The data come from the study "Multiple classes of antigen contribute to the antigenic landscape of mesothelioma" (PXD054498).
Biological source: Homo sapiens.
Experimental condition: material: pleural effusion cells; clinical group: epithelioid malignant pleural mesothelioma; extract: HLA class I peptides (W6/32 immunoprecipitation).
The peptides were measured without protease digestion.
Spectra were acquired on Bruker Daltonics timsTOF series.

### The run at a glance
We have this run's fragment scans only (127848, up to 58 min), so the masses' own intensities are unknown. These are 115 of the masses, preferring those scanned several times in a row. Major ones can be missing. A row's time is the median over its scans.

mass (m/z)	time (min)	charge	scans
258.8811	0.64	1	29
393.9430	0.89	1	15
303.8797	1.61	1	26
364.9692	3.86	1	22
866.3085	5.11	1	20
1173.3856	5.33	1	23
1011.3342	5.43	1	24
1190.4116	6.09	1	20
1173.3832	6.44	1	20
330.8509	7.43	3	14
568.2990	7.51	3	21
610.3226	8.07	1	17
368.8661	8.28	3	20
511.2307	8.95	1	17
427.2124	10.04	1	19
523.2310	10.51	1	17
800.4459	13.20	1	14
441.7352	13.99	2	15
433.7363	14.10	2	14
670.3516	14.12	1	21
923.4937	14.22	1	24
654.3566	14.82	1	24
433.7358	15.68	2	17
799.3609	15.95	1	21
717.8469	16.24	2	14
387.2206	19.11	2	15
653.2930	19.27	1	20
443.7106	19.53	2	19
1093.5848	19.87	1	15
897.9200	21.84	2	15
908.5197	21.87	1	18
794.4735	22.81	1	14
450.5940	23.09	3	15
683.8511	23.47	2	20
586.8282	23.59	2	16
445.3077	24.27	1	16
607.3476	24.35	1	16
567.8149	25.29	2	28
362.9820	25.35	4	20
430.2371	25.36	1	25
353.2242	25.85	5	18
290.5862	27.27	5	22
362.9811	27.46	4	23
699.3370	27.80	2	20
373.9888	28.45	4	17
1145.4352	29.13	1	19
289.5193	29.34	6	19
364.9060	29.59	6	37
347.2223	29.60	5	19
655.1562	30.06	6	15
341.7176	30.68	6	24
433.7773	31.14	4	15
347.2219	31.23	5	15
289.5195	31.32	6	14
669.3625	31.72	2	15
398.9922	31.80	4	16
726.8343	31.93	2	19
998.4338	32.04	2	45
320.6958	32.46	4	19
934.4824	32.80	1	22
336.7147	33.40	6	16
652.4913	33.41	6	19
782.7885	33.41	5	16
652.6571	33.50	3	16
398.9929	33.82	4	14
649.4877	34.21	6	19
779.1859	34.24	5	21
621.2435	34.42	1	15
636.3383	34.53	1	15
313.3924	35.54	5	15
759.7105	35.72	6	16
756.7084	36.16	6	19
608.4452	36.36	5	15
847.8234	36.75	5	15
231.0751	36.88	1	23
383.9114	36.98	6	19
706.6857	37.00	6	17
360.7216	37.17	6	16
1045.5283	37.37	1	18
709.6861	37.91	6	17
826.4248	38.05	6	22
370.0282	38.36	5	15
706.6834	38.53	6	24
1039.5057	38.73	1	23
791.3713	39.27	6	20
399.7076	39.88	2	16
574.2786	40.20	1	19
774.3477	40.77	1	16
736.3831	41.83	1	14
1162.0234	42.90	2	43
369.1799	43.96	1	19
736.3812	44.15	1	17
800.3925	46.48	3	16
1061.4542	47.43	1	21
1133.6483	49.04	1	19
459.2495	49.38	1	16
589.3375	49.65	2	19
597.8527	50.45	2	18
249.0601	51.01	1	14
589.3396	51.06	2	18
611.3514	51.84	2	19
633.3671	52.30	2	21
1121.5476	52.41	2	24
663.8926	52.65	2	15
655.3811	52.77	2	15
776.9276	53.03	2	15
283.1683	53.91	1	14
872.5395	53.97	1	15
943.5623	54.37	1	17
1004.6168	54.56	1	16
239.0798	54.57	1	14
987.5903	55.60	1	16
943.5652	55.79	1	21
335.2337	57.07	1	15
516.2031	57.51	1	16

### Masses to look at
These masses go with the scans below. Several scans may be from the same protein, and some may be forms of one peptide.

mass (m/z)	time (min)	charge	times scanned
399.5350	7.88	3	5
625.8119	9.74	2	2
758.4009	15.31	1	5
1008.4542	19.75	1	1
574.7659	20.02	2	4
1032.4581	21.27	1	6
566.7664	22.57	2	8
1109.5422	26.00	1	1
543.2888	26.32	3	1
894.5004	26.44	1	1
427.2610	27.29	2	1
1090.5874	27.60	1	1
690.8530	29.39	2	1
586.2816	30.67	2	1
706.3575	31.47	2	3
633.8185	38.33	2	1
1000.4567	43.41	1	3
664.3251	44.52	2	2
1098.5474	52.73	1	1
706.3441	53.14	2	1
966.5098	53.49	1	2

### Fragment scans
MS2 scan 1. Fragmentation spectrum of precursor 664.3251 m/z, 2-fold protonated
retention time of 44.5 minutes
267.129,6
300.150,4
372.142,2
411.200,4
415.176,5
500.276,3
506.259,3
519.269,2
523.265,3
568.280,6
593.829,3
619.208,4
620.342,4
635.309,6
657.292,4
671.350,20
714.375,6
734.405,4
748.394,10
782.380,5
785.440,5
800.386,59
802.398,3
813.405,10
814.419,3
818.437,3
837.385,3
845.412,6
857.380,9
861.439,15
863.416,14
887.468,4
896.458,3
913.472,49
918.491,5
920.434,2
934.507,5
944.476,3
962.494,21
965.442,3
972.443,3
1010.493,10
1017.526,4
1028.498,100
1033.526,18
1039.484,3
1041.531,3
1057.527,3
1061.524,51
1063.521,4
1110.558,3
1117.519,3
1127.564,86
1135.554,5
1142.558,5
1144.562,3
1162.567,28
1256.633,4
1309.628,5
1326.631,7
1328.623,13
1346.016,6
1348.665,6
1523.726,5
Assigned peaks: {"267.129": "y2", "671.350": "y5", "800.386": "y6", "913.472": "y7", "1028.498": "y8", "1127.564": "y9", "1256.633": "y10", "300.150": "b3", "415.176": "b4", "657.292": "b6", "813.405": "b7", "1061.524": "b9", "1162.567": "b10", "782.380": "y6-18", "1010.493": "y8-18", "1110.558": "y9-17", "896.458": "b8-18", "1144.562": "b10-18", "1033.526": "a9", "500.276": "int(LERT)", "814.419": "b7 M+1"}
Ranking:
#1 AEVDLERTFTF, probability 0.99

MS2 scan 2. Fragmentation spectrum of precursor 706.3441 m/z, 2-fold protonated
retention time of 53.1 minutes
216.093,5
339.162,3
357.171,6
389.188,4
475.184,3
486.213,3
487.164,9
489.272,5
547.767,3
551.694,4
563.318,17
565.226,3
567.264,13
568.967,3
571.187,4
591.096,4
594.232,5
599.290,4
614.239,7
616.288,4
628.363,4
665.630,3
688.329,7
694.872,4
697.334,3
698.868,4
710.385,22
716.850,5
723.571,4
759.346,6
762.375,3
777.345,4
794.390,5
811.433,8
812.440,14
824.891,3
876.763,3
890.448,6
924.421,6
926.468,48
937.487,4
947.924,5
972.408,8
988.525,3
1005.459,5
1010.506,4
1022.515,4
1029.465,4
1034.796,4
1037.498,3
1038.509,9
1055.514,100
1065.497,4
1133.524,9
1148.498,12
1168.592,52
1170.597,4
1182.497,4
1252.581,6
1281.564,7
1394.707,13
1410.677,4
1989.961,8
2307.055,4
Assigned peaks: {"563.318": "y4", "710.385": "y5", "811.433": "y6", "926.468": "y7", "1055.514": "y8", "1168.592": "y9", "357.171": "b3", "486.213": "b4", "1005.459": "b8", "1133.524": "b9", "567.264": "b9^2", "794.390": "y6-17", "1037.498": "y8-18", "1038.509": "y8-17", "339.162": "b3-18", "216.093": "a2", "697.334": "precursor-18^2"}
Ranking:
#1 NEIEDTFRQFL, probability 0.99

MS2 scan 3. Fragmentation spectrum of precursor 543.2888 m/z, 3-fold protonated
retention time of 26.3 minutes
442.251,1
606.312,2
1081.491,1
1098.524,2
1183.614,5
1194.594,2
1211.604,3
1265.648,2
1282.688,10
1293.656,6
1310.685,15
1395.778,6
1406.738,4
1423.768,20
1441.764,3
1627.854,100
Assigned peaks: {"442.251": "b3", "1098.524": "b8", "1211.604": "b9", "606.312": "b9^2", "1310.685": "b10", "1423.768": "b11", "1194.594": "b9-17", "1293.656": "b10-17", "1406.738": "b11-17", "1183.614": "a9", "1282.688": "a10", "1395.778": "a11", "1627.854": "precursor"}
Ranking:
#1 REREERQNIVLW, probability 0.90

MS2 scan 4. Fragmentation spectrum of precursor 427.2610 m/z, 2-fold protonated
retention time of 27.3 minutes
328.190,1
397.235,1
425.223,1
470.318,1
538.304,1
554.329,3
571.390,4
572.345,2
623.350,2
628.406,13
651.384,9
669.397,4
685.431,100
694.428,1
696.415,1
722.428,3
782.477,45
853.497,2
Assigned peaks: {"571.390": "y5", "628.406": "y6", "685.431": "y7", "782.477": "y8", "722.428": "b8", "694.428": "a8", "425.223": "int(PGGGR)", "538.304": "int(PGGGRL)"}
Ranking:
#1 APGGGRLLL, probability 0.99

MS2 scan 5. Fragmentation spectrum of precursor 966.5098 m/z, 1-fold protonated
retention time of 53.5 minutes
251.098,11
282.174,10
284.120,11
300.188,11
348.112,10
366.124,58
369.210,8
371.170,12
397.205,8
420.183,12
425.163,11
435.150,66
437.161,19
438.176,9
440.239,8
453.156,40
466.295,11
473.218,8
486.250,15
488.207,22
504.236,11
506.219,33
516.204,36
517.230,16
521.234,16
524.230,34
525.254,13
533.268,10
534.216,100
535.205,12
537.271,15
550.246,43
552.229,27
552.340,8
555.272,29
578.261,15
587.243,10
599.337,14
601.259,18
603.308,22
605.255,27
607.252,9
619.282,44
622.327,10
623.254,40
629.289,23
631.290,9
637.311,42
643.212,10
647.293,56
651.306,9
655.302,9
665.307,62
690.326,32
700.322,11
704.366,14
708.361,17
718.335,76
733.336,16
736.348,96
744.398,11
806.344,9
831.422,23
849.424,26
Assigned peaks: {"251.098": "b2", "366.124": "b3", "453.156": "b4", "552.229": "b5", "665.307": "b6", "736.348": "b7", "849.424": "b8", "435.150": "b4-18", "534.216": "b5-18", "647.293": "b6-18", "718.335": "b7-18", "831.422": "b8-18", "425.163": "a4", "524.230": "a5", "637.311": "a6", "282.174": "int(SVL-18)", "300.188": "int(SVL)"}
Ranking:
#1 SYDSVLALV, probability 0.99

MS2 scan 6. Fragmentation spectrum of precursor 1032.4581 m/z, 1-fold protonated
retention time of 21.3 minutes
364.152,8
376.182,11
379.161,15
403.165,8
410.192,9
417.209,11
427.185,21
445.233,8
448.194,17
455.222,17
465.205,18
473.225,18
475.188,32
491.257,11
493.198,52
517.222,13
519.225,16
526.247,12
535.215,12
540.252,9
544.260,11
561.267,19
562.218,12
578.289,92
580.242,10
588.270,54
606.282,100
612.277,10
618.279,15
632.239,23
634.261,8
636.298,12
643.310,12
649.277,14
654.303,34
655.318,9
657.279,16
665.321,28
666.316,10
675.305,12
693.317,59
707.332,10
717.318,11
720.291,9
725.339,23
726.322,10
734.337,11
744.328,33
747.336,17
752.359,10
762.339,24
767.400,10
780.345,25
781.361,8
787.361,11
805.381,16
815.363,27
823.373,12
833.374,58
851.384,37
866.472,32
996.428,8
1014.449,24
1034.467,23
Assigned peaks: {"427.185": "y4", "540.252": "y5", "654.303": "y7", "725.339": "y8", "379.161": "b4", "493.198": "b6", "606.282": "b7", "693.317": "b8", "780.345": "b9", "851.384": "b10", "636.298": "y7-18", "707.332": "y8-18", "475.188": "b6-18", "588.270": "b7-18", "675.305": "b8-18", "762.339": "b9-18", "833.374": "b10-18", "465.205": "a6", "578.289": "a7", "665.321": "a8", "752.359": "a9", "1014.449": "precursor-18", "666.316": "a8 M+1", "781.361": "b9 M+1"}
Ranking:
#1 SGYAGGLSSAY, probability 0.99

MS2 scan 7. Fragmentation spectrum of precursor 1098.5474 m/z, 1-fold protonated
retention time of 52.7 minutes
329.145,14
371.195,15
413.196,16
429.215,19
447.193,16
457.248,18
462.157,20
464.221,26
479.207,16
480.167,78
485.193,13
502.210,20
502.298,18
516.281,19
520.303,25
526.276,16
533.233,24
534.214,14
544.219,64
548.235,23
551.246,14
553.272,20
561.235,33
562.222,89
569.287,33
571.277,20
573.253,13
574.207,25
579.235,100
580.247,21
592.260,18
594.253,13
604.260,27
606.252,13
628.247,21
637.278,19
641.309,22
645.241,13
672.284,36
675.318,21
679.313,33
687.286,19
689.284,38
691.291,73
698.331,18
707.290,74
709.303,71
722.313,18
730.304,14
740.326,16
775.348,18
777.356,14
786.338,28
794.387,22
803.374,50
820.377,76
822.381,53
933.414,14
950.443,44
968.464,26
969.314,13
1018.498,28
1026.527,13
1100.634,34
Assigned peaks: {"520.303": "y4", "480.167": "b4", "579.235": "b5", "707.290": "b6", "820.377": "b7", "502.298": "y4-18", "462.157": "b4-18", "689.284": "b6-18", "551.246": "a5", "329.145": "int(NDV)", "580.247": "b5 M+1"}
Ranking:
#1 SYNDVQLFL, probability 0.99

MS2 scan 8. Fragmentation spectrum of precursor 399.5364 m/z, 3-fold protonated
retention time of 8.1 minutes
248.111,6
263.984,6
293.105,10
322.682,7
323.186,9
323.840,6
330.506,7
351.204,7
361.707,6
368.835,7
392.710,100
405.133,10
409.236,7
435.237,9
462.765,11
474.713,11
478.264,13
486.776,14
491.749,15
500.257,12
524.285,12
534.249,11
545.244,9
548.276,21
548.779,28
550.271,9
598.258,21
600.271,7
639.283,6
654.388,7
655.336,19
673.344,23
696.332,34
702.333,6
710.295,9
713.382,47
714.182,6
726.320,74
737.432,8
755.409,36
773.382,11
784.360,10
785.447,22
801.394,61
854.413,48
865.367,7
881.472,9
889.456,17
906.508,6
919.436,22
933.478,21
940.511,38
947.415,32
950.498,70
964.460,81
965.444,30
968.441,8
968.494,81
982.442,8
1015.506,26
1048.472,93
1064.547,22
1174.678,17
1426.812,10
Assigned peaks: {"598.258": "y4", "726.320": "y5", "854.413": "y6", "982.442": "y7", "491.749": "y7^2", "548.276": "y8^2", "1015.506": "b8", "293.105": "y2-18", "964.460": "y7-18", "965.444": "y7-17", "737.432": "b6-18", "435.237": "b7-17^2", "545.244": "int(QRME)", "548.779": "y8^2 M+1"}
Ranking:
#1 TIQKQRMEY, probability 0.99

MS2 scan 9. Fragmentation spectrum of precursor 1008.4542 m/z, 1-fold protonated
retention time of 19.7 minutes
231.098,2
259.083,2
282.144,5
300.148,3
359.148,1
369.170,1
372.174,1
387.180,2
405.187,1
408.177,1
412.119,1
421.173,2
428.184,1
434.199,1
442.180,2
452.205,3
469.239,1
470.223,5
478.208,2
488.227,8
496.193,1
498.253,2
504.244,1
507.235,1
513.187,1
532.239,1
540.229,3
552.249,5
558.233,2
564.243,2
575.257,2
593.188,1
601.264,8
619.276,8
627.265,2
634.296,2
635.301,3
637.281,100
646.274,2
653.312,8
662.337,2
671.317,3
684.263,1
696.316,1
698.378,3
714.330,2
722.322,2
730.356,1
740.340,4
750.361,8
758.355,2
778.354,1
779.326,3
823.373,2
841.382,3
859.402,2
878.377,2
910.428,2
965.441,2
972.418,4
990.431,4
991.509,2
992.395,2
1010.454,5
Assigned peaks: {"540.229": "y5", "637.281": "y6", "750.361": "y7", "259.083": "b2", "372.174": "b3", "671.317": "b6", "758.355": "b7", "859.402": "b8", "421.173": "y4-18", "619.276": "y6-18", "552.249": "b5-18", "653.312": "b6-18", "740.340": "b7-18", "841.382": "b8-18", "231.098": "a2", "730.356": "a7", "990.431": "precursor-18", "282.144": "int(PTT-18)", "300.148": "int(PTT)", "387.180": "int(PTTS)", "488.227": "int(PTTST)"}
Ranking:
#1 EEIPTTSTM, probability 0.99

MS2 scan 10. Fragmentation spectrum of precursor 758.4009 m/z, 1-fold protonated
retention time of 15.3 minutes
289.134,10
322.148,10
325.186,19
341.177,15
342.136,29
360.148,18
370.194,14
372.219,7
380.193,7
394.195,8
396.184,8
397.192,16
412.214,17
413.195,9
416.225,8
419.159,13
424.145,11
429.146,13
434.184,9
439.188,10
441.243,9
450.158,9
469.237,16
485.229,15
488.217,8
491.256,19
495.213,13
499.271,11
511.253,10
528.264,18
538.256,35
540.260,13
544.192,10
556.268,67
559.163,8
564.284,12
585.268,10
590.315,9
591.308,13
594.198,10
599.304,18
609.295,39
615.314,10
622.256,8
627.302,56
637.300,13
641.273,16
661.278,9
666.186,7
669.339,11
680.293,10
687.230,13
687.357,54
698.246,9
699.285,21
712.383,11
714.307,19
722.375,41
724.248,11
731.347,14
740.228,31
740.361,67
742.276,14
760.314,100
Assigned peaks: {"491.256": "y6", "590.315": "y7", "687.357": "y8", "325.186": "b4", "412.214": "b5", "469.237": "b6", "556.268": "b7", "627.302": "b8", "669.339": "y8-18", "394.195": "b5-18", "538.256": "b7-18", "609.295": "b8-18", "441.243": "a6", "599.304": "a8", "341.177": "int(PVGS)", "485.229": "int(PVGSGS)"}
Ranking:
#1 APVGSGSAL, probability 0.99

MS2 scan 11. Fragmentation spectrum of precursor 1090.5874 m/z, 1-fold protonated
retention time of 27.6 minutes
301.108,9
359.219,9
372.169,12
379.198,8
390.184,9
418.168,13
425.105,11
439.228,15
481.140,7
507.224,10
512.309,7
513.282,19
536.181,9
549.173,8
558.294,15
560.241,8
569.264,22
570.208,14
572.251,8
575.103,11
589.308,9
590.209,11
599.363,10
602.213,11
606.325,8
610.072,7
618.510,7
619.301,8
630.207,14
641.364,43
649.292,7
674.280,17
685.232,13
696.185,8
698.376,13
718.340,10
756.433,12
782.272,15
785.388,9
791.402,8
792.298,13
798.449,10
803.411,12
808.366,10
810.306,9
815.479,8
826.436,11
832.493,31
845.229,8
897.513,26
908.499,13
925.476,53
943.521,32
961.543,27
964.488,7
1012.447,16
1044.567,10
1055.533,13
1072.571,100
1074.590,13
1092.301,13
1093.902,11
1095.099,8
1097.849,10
Assigned peaks: {"606.325": "y5", "832.493": "y7", "961.543": "y8", "372.169": "b3", "641.364": "b5", "698.376": "b6", "826.436": "b7", "925.476": "b8", "589.308": "y5-17", "815.479": "y7-17", "943.521": "y8-18", "908.499": "b8-17", "798.449": "a7", "897.513": "a8", "1072.571": "precursor-18", "512.309": "int(EIIR)"}
Ranking:
#1 EEIIRGQVF, probability 0.99

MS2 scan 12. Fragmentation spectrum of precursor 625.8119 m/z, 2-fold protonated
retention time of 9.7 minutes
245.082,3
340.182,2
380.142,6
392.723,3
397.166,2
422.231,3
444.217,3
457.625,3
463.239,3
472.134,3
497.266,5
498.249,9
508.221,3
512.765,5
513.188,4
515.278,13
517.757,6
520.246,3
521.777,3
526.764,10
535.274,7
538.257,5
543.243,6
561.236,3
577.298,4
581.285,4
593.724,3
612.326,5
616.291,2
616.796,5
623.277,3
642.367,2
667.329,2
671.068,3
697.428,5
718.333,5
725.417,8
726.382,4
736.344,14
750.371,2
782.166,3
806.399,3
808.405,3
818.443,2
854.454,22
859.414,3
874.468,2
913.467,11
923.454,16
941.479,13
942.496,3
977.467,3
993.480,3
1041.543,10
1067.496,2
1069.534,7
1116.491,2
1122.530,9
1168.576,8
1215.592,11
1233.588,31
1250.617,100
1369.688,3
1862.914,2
Assigned peaks: {"397.166": "y3", "736.344": "y6", "993.480": "y8", "1122.530": "y9", "515.278": "b4", "612.326": "b5", "725.417": "b6", "854.454": "b7", "941.479": "b8", "1069.534": "b9", "535.274": "b9^2", "380.142": "y3-17", "718.333": "y6-18", "497.266": "b4-18", "498.249": "b4-17", "923.454": "b8-18", "526.764": "b9-17^2", "697.428": "a6", "1041.543": "a9", "616.796": "precursor-18^2", "1250.617": "precursor", "340.182": "int(EPL)", "942.496": "b8 M+1"}
Ranking:
#1 KEKEPLESQY, probability 0.99

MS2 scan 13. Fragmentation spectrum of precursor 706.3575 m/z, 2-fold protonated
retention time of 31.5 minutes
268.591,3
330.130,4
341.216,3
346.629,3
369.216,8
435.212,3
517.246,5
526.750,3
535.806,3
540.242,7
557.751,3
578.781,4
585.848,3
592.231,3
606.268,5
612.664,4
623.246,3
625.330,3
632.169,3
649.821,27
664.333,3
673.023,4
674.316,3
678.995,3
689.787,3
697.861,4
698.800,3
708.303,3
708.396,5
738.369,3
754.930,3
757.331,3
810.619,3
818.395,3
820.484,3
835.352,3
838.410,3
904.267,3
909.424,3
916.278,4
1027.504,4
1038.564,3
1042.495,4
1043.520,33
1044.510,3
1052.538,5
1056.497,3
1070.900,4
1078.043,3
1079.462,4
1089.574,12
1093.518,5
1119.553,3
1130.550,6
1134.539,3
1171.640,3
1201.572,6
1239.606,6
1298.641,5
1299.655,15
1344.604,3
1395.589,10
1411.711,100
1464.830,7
Assigned peaks: {"592.231": "y5", "818.395": "y7", "1043.520": "y9", "1130.550": "y10", "1201.572": "y11", "1298.641": "y12", "649.821": "y12^2", "369.216": "b4", "820.484": "b8", "341.216": "a4", "697.861": "precursor-17^2", "1411.711": "precursor", "1044.510": "y9 M+1"}
Ranking:
#1 IPASPQLLTDGHY, probability 0.99

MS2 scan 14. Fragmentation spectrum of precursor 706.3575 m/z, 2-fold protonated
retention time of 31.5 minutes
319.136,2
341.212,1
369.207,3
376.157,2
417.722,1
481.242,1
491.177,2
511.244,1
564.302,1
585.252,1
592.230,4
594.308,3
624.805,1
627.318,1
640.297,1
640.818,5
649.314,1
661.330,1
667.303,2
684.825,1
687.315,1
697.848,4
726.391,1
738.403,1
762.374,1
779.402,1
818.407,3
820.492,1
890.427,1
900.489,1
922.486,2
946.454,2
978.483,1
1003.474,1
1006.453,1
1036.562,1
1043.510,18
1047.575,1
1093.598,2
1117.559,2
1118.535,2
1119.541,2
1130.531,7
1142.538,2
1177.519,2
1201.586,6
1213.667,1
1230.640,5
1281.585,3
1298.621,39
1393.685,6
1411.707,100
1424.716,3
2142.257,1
Same precursor as scan 13 and at about the same time. Shared peaks include scan 13's b4, b8, y5, y7, y9, y10, y11 and y12.
Assigned peaks: {"319.136": "y2", "376.157": "y3", "491.177": "y4", "592.230": "y5", "818.407": "y7", "946.454": "y8", "1043.510": "y9", "1130.531": "y10", "1201.586": "y11", "1298.621": "y12", "369.207": "b4", "594.308": "b6", "820.492": "b8", "1036.562": "b10", "1093.598": "b11", "1230.640": "b12", "687.315": "y6-18", "1281.585": "y12-17", "640.818": "y12-18^2", "341.212": "a4", "697.848": "precursor-17^2", "1411.707": "precursor", "481.242": "int(PASPQ)"}
Ranking:
#1 IPASPQLLTDGHY, probability 0.99

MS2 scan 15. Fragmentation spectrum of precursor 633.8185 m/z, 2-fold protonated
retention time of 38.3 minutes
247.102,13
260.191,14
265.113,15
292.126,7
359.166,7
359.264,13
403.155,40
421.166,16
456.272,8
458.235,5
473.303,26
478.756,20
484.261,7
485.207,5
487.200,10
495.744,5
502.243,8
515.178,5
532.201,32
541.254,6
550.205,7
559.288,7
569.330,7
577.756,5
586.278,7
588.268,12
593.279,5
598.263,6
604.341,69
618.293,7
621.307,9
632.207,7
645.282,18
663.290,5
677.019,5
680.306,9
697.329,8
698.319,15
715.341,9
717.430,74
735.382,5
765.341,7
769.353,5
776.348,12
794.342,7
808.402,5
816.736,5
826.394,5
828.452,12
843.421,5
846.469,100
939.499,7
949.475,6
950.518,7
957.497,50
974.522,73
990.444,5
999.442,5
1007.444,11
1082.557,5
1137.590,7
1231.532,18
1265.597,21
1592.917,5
Assigned peaks: {"260.191": "y2", "359.264": "y3", "473.303": "y4", "604.341": "y5", "717.430": "y6", "846.469": "y7", "974.522": "y8", "1137.590": "y9", "421.166": "b3", "550.205": "b4", "663.290": "b5", "794.342": "b6", "1007.444": "b8", "456.272": "y4-17", "828.452": "y7-18", "957.497": "y8-17", "478.756": "y8-18^2", "403.155": "b3-18", "532.201": "b4-18", "645.282": "b5-18", "265.113": "a2", "292.126": "int(YQ)", "359.166": "int(LMN)", "458.235": "int(LMNV)"}
Ranking:
#1 EYQELMNVKL, probability 0.99

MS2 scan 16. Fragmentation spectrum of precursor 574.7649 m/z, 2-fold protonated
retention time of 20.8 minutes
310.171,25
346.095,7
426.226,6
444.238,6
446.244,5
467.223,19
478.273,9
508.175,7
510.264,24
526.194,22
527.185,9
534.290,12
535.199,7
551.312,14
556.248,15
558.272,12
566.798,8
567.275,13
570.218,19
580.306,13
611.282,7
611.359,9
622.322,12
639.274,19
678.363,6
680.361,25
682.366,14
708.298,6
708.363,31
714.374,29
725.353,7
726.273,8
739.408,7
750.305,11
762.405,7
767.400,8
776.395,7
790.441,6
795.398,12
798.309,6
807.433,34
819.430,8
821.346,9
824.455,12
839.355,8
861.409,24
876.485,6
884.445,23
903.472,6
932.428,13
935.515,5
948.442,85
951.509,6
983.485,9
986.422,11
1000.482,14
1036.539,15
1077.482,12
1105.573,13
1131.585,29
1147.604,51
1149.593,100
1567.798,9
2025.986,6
Assigned peaks: {"310.171": "y2", "551.312": "y4", "714.374": "y5", "861.409": "y6", "948.442": "y7", "1077.482": "y8", "726.273": "b6", "839.355": "b7", "534.290": "y4-17", "884.445": "y7-64", "821.346": "b7-18", "526.194": "int(SM[Oxidation]YQ)"}
Ranking:
#1 AESM[Oxidation]YQIKY, probability 0.99

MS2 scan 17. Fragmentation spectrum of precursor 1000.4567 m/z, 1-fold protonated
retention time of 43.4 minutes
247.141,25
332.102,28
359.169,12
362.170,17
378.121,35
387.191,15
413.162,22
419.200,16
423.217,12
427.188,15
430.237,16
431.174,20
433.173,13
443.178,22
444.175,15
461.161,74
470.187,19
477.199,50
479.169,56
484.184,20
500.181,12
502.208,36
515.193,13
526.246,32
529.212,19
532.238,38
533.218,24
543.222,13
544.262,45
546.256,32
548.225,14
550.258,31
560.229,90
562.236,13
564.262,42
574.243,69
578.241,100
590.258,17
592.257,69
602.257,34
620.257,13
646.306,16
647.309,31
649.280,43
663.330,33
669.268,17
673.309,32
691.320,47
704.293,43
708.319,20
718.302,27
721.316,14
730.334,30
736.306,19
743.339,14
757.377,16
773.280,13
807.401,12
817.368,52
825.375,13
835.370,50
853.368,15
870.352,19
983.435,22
Assigned peaks: {"423.217": "y4", "247.141": "b2", "362.170": "b3", "477.199": "b4", "578.241": "b5", "691.320": "b6", "835.370": "b8", "736.306": "y7-18", "560.229": "b5-18", "673.309": "b6-18", "730.334": "b7-18", "817.368": "b8-18", "663.330": "a6", "983.435": "precursor-17", "332.102": "int(DDT)", "378.121": "int(FDD)", "479.169": "int(FDDT)"}
Ranking:
#1 VFDDTLGSF, probability 0.99

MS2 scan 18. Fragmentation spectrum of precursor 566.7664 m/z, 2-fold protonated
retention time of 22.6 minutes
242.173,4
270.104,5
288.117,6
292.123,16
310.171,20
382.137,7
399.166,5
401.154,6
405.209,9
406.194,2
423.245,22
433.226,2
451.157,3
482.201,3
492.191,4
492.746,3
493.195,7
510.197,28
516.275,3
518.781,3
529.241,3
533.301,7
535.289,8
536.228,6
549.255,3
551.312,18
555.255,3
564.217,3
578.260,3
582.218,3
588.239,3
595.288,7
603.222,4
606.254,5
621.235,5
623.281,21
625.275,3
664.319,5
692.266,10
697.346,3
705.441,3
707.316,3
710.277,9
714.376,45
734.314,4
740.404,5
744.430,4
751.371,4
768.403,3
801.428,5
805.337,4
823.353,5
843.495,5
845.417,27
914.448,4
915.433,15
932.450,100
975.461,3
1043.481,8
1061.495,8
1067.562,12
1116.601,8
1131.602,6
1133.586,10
Compared with scan 16, the neutral mass is about 16.00 Da lighter. Recurring here: that scan's y2, y4 and y5. Moved by the same mass: scan 16's b6 to 710.277, b7 to 823.353, y6 to 845.417, y7 to 932.450, y8 to 1061.495.
Assigned peaks: {"310.171": "y2", "551.312": "y4", "714.376": "y5", "845.417": "y6", "932.450": "y7", "1061.495": "y8", "288.117": "b3", "582.218": "b5", "710.277": "b6", "823.353": "b7", "533.301": "y4-18", "697.346": "y5-17", "914.448": "y7-18", "915.433": "y7-17", "1043.481": "y8-18", "270.104": "b3-18", "401.154": "b4-18", "564.217": "b5-18", "692.266": "b6-18", "805.337": "b7-18", "292.123": "int(YQ)", "382.137": "int(SMY)", "405.209": "int(YQI)", "510.197": "int(SMYQ)"}
Ranking:
#1 AESMYQIKY, probability 0.99

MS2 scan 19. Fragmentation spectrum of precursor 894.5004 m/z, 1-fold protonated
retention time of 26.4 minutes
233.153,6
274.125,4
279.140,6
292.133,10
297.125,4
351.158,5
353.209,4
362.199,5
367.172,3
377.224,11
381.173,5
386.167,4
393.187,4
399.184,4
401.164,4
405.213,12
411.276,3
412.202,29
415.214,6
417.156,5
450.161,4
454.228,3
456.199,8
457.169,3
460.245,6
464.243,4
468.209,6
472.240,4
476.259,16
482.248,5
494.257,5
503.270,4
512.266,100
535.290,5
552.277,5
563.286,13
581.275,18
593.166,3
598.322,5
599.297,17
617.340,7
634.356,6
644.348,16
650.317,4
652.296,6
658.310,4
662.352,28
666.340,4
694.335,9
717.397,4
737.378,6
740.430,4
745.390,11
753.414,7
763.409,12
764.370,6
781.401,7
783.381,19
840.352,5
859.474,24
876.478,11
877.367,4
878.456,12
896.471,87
Assigned peaks: {"233.153": "y2", "740.430": "y7", "292.133": "b3", "405.213": "b4", "476.259": "b5", "563.286": "b6", "662.352": "b7", "763.409": "b8", "644.348": "b7-18", "745.390": "b8-18", "377.224": "a4", "535.290": "a6", "634.356": "a7", "876.478": "precursor-18"}
Ranking:
#1 GPHIASVTL, probability 0.99

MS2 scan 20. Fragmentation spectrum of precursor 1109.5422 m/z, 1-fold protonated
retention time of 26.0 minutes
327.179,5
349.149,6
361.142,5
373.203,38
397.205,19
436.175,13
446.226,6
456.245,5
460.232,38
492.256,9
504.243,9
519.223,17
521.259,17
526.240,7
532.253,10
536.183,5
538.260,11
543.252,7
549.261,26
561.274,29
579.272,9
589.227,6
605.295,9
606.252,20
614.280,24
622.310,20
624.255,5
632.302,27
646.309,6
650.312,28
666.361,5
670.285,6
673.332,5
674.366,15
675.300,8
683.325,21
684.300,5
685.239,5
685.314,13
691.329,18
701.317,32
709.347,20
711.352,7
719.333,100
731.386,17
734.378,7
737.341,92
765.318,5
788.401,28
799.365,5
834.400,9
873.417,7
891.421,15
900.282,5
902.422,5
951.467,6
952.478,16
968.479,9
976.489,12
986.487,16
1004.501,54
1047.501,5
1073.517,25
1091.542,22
Assigned peaks: {"373.203": "y4", "460.232": "y5", "561.274": "y6", "674.366": "y7", "731.386": "y8", "788.401": "y9", "951.467": "y10", "436.175": "b5", "549.261": "b6", "650.312": "b7", "737.341": "b8", "834.400": "b9", "891.421": "b10", "1004.501": "b11", "543.252": "y6-18", "632.302": "b7-18", "719.333": "b8-18", "873.417": "b10-18", "986.487": "b11-18", "521.259": "a6", "622.310": "a7", "709.347": "a8", "976.489": "a11", "1091.542": "precursor-18", "349.149": "int(AYGG)"}
Ranking:
#1 SAYGGLTSPGLS, probability 0.99

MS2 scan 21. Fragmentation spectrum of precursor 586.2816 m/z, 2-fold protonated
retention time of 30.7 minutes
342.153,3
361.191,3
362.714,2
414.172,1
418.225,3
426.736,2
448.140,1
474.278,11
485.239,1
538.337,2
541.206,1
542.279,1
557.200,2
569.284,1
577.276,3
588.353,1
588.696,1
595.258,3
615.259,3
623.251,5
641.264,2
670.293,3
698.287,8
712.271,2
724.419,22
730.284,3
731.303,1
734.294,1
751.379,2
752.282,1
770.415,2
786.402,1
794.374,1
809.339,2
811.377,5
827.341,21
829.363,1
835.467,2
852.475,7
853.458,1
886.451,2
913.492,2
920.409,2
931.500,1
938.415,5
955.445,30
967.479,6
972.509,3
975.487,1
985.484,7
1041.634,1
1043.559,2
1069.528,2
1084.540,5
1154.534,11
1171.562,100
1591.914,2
Assigned peaks: {"361.191": "y2", "474.278": "y3", "724.419": "y5", "362.714": "y5^2", "852.475": "y6", "426.736": "y6^2", "1084.540": "y8", "448.140": "b4", "698.287": "b6", "811.377": "b7", "967.479": "b8", "835.467": "y6-17", "418.225": "y6-17^2", "794.374": "b7-17", "670.293": "a6", "577.276": "precursor-18^2", "1171.562": "precursor"}
Ranking:
#1 SECQHLIRW, probability 0.99

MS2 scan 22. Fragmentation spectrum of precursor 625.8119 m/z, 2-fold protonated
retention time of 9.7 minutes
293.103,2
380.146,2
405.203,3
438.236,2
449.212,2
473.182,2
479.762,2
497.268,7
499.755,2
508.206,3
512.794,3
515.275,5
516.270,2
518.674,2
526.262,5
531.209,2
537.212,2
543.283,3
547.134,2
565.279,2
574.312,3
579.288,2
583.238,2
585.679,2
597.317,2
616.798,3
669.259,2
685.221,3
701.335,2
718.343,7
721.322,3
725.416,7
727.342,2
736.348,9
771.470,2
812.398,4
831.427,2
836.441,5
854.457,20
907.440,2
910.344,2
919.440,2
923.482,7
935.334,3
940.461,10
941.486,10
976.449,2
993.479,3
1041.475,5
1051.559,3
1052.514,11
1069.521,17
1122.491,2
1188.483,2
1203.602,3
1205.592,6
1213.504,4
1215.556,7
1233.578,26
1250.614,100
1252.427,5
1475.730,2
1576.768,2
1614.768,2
The same precursor as scan 12 and at about the same time. The peaks in common include that scan's b4, b6, b7, b8, b9, y6 and y8.
Assigned peaks: {"736.348": "y6", "993.479": "y8", "1122.491": "y9", "515.275": "b4", "725.416": "b6", "854.457": "b7", "941.486": "b8", "1069.521": "b9", "293.103": "y2-17", "380.146": "y3-17", "508.206": "y4-18", "718.343": "y6-18", "976.449": "y8-17", "497.268": "b4-18", "836.441": "b7-18", "923.482": "b8-18", "1051.559": "b9-18", "1052.514": "b9-17", "526.262": "b9-18^2", "616.798": "precursor-18^2", "1250.614": "precursor", "516.270": "b4 M+1"}
Ranking:
#1 KEKEPLESQY, probability 0.99

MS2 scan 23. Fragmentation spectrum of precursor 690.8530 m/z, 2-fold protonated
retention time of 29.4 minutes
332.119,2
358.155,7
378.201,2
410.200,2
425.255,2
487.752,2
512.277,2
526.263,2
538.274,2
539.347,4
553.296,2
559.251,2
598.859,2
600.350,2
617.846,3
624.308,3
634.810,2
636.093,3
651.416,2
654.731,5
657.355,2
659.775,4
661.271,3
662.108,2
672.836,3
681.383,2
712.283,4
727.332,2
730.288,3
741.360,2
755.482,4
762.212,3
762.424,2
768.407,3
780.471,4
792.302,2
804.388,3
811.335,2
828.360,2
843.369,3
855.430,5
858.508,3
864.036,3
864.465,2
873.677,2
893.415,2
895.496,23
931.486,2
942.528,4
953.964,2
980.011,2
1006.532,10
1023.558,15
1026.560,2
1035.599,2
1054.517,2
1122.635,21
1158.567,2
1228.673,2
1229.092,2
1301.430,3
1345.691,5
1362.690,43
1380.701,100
Assigned peaks: {"425.255": "y3", "651.416": "y5", "780.471": "y6", "895.496": "y7", "1023.558": "y8", "512.277": "y8^2", "1122.635": "y9", "358.155": "b3", "730.288": "b6", "843.369": "b7", "1006.532": "y8-17", "553.296": "y9-17^2", "712.283": "b6-18", "1380.701": "precursor"}
Ranking:
#1 EEVQDELIHRL, probability 0.99

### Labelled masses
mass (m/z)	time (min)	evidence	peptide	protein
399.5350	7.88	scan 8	TIQKQRMEY	EPS8
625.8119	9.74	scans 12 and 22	KEKEPLESQY	PIM1
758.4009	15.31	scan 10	APVGSGSAL	ELF4
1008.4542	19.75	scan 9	EEIPTTSTM	ELF4
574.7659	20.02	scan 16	AESM[Oxidation]YQIKY	KRT8 (or a close relative)
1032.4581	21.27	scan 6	SGYAGGLSSAY	KRT8 (or a close relative)
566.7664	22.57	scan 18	AESMYQIKY	KRT8 (or a close relative)
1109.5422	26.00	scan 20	SAYGGLTSPGLS	KRT8 (or a close relative)
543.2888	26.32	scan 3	REREERQNIVLW	VMP1
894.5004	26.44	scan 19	GPHIASVTL	VMP1
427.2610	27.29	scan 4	APGGGRLLL	INTS3
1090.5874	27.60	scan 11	EEIIRGQVF	PIM1
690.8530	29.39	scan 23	EEVQDELIHRL	EPS8
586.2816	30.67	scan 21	SECQHLIRW	PIM1
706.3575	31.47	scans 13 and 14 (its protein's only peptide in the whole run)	IPASPQLLTDGHY	UPK3B (or a close relative) (rests on one peptide)
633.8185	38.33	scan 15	EYQELMNVKL	KRT8 (or a close relative)
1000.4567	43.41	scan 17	VFDDTLGSF	ARID2
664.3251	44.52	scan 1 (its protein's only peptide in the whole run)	AEVDLERTFTF	GMPR (rests on one peptide)
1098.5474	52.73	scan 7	SYNDVQLFL	VPS13D
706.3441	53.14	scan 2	NEIEDTFRQFL	ATP6V1F
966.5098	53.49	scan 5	SYDSVLALV	EPS8

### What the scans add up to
- Scans 3 and 19: 2 peptides of Vacuole membrane protein 1 (VMP1, Q96GC9). These scans cover residues 36-47 and 139-147 of its 406 residues.
- Scans 5, 8 and 23: 3 peptides of Epidermal growth factor receptor kinase substrate 8 (EPS8, Q12929). These scans cover residues 144-152, 605-613 and 688-698 of its 822 residues.
- Scans 6, 15, 16, 18 and 20: 4 peptides of Keratin, type II cytoskeletal 8 (KRT8, P05787). These scans cover residues 278-286, 373-382 and 417-436 of its 483 residues. 1 of the peptides could also come from a close relative.
- Scans 9 and 10: 2 peptides of ETS-related transcription factor Elf-4 (ELF4, Q99607). These scans cover residues 372-380 and 409-417 of its 663 residues.
- Scans 11, 12, 21 and 22: 3 peptides of Serine/threonine-protein kinase pim-1 (PIM1, P11309). These scans cover residues 29-38, 246-254 and 261-269 of its 313 residues.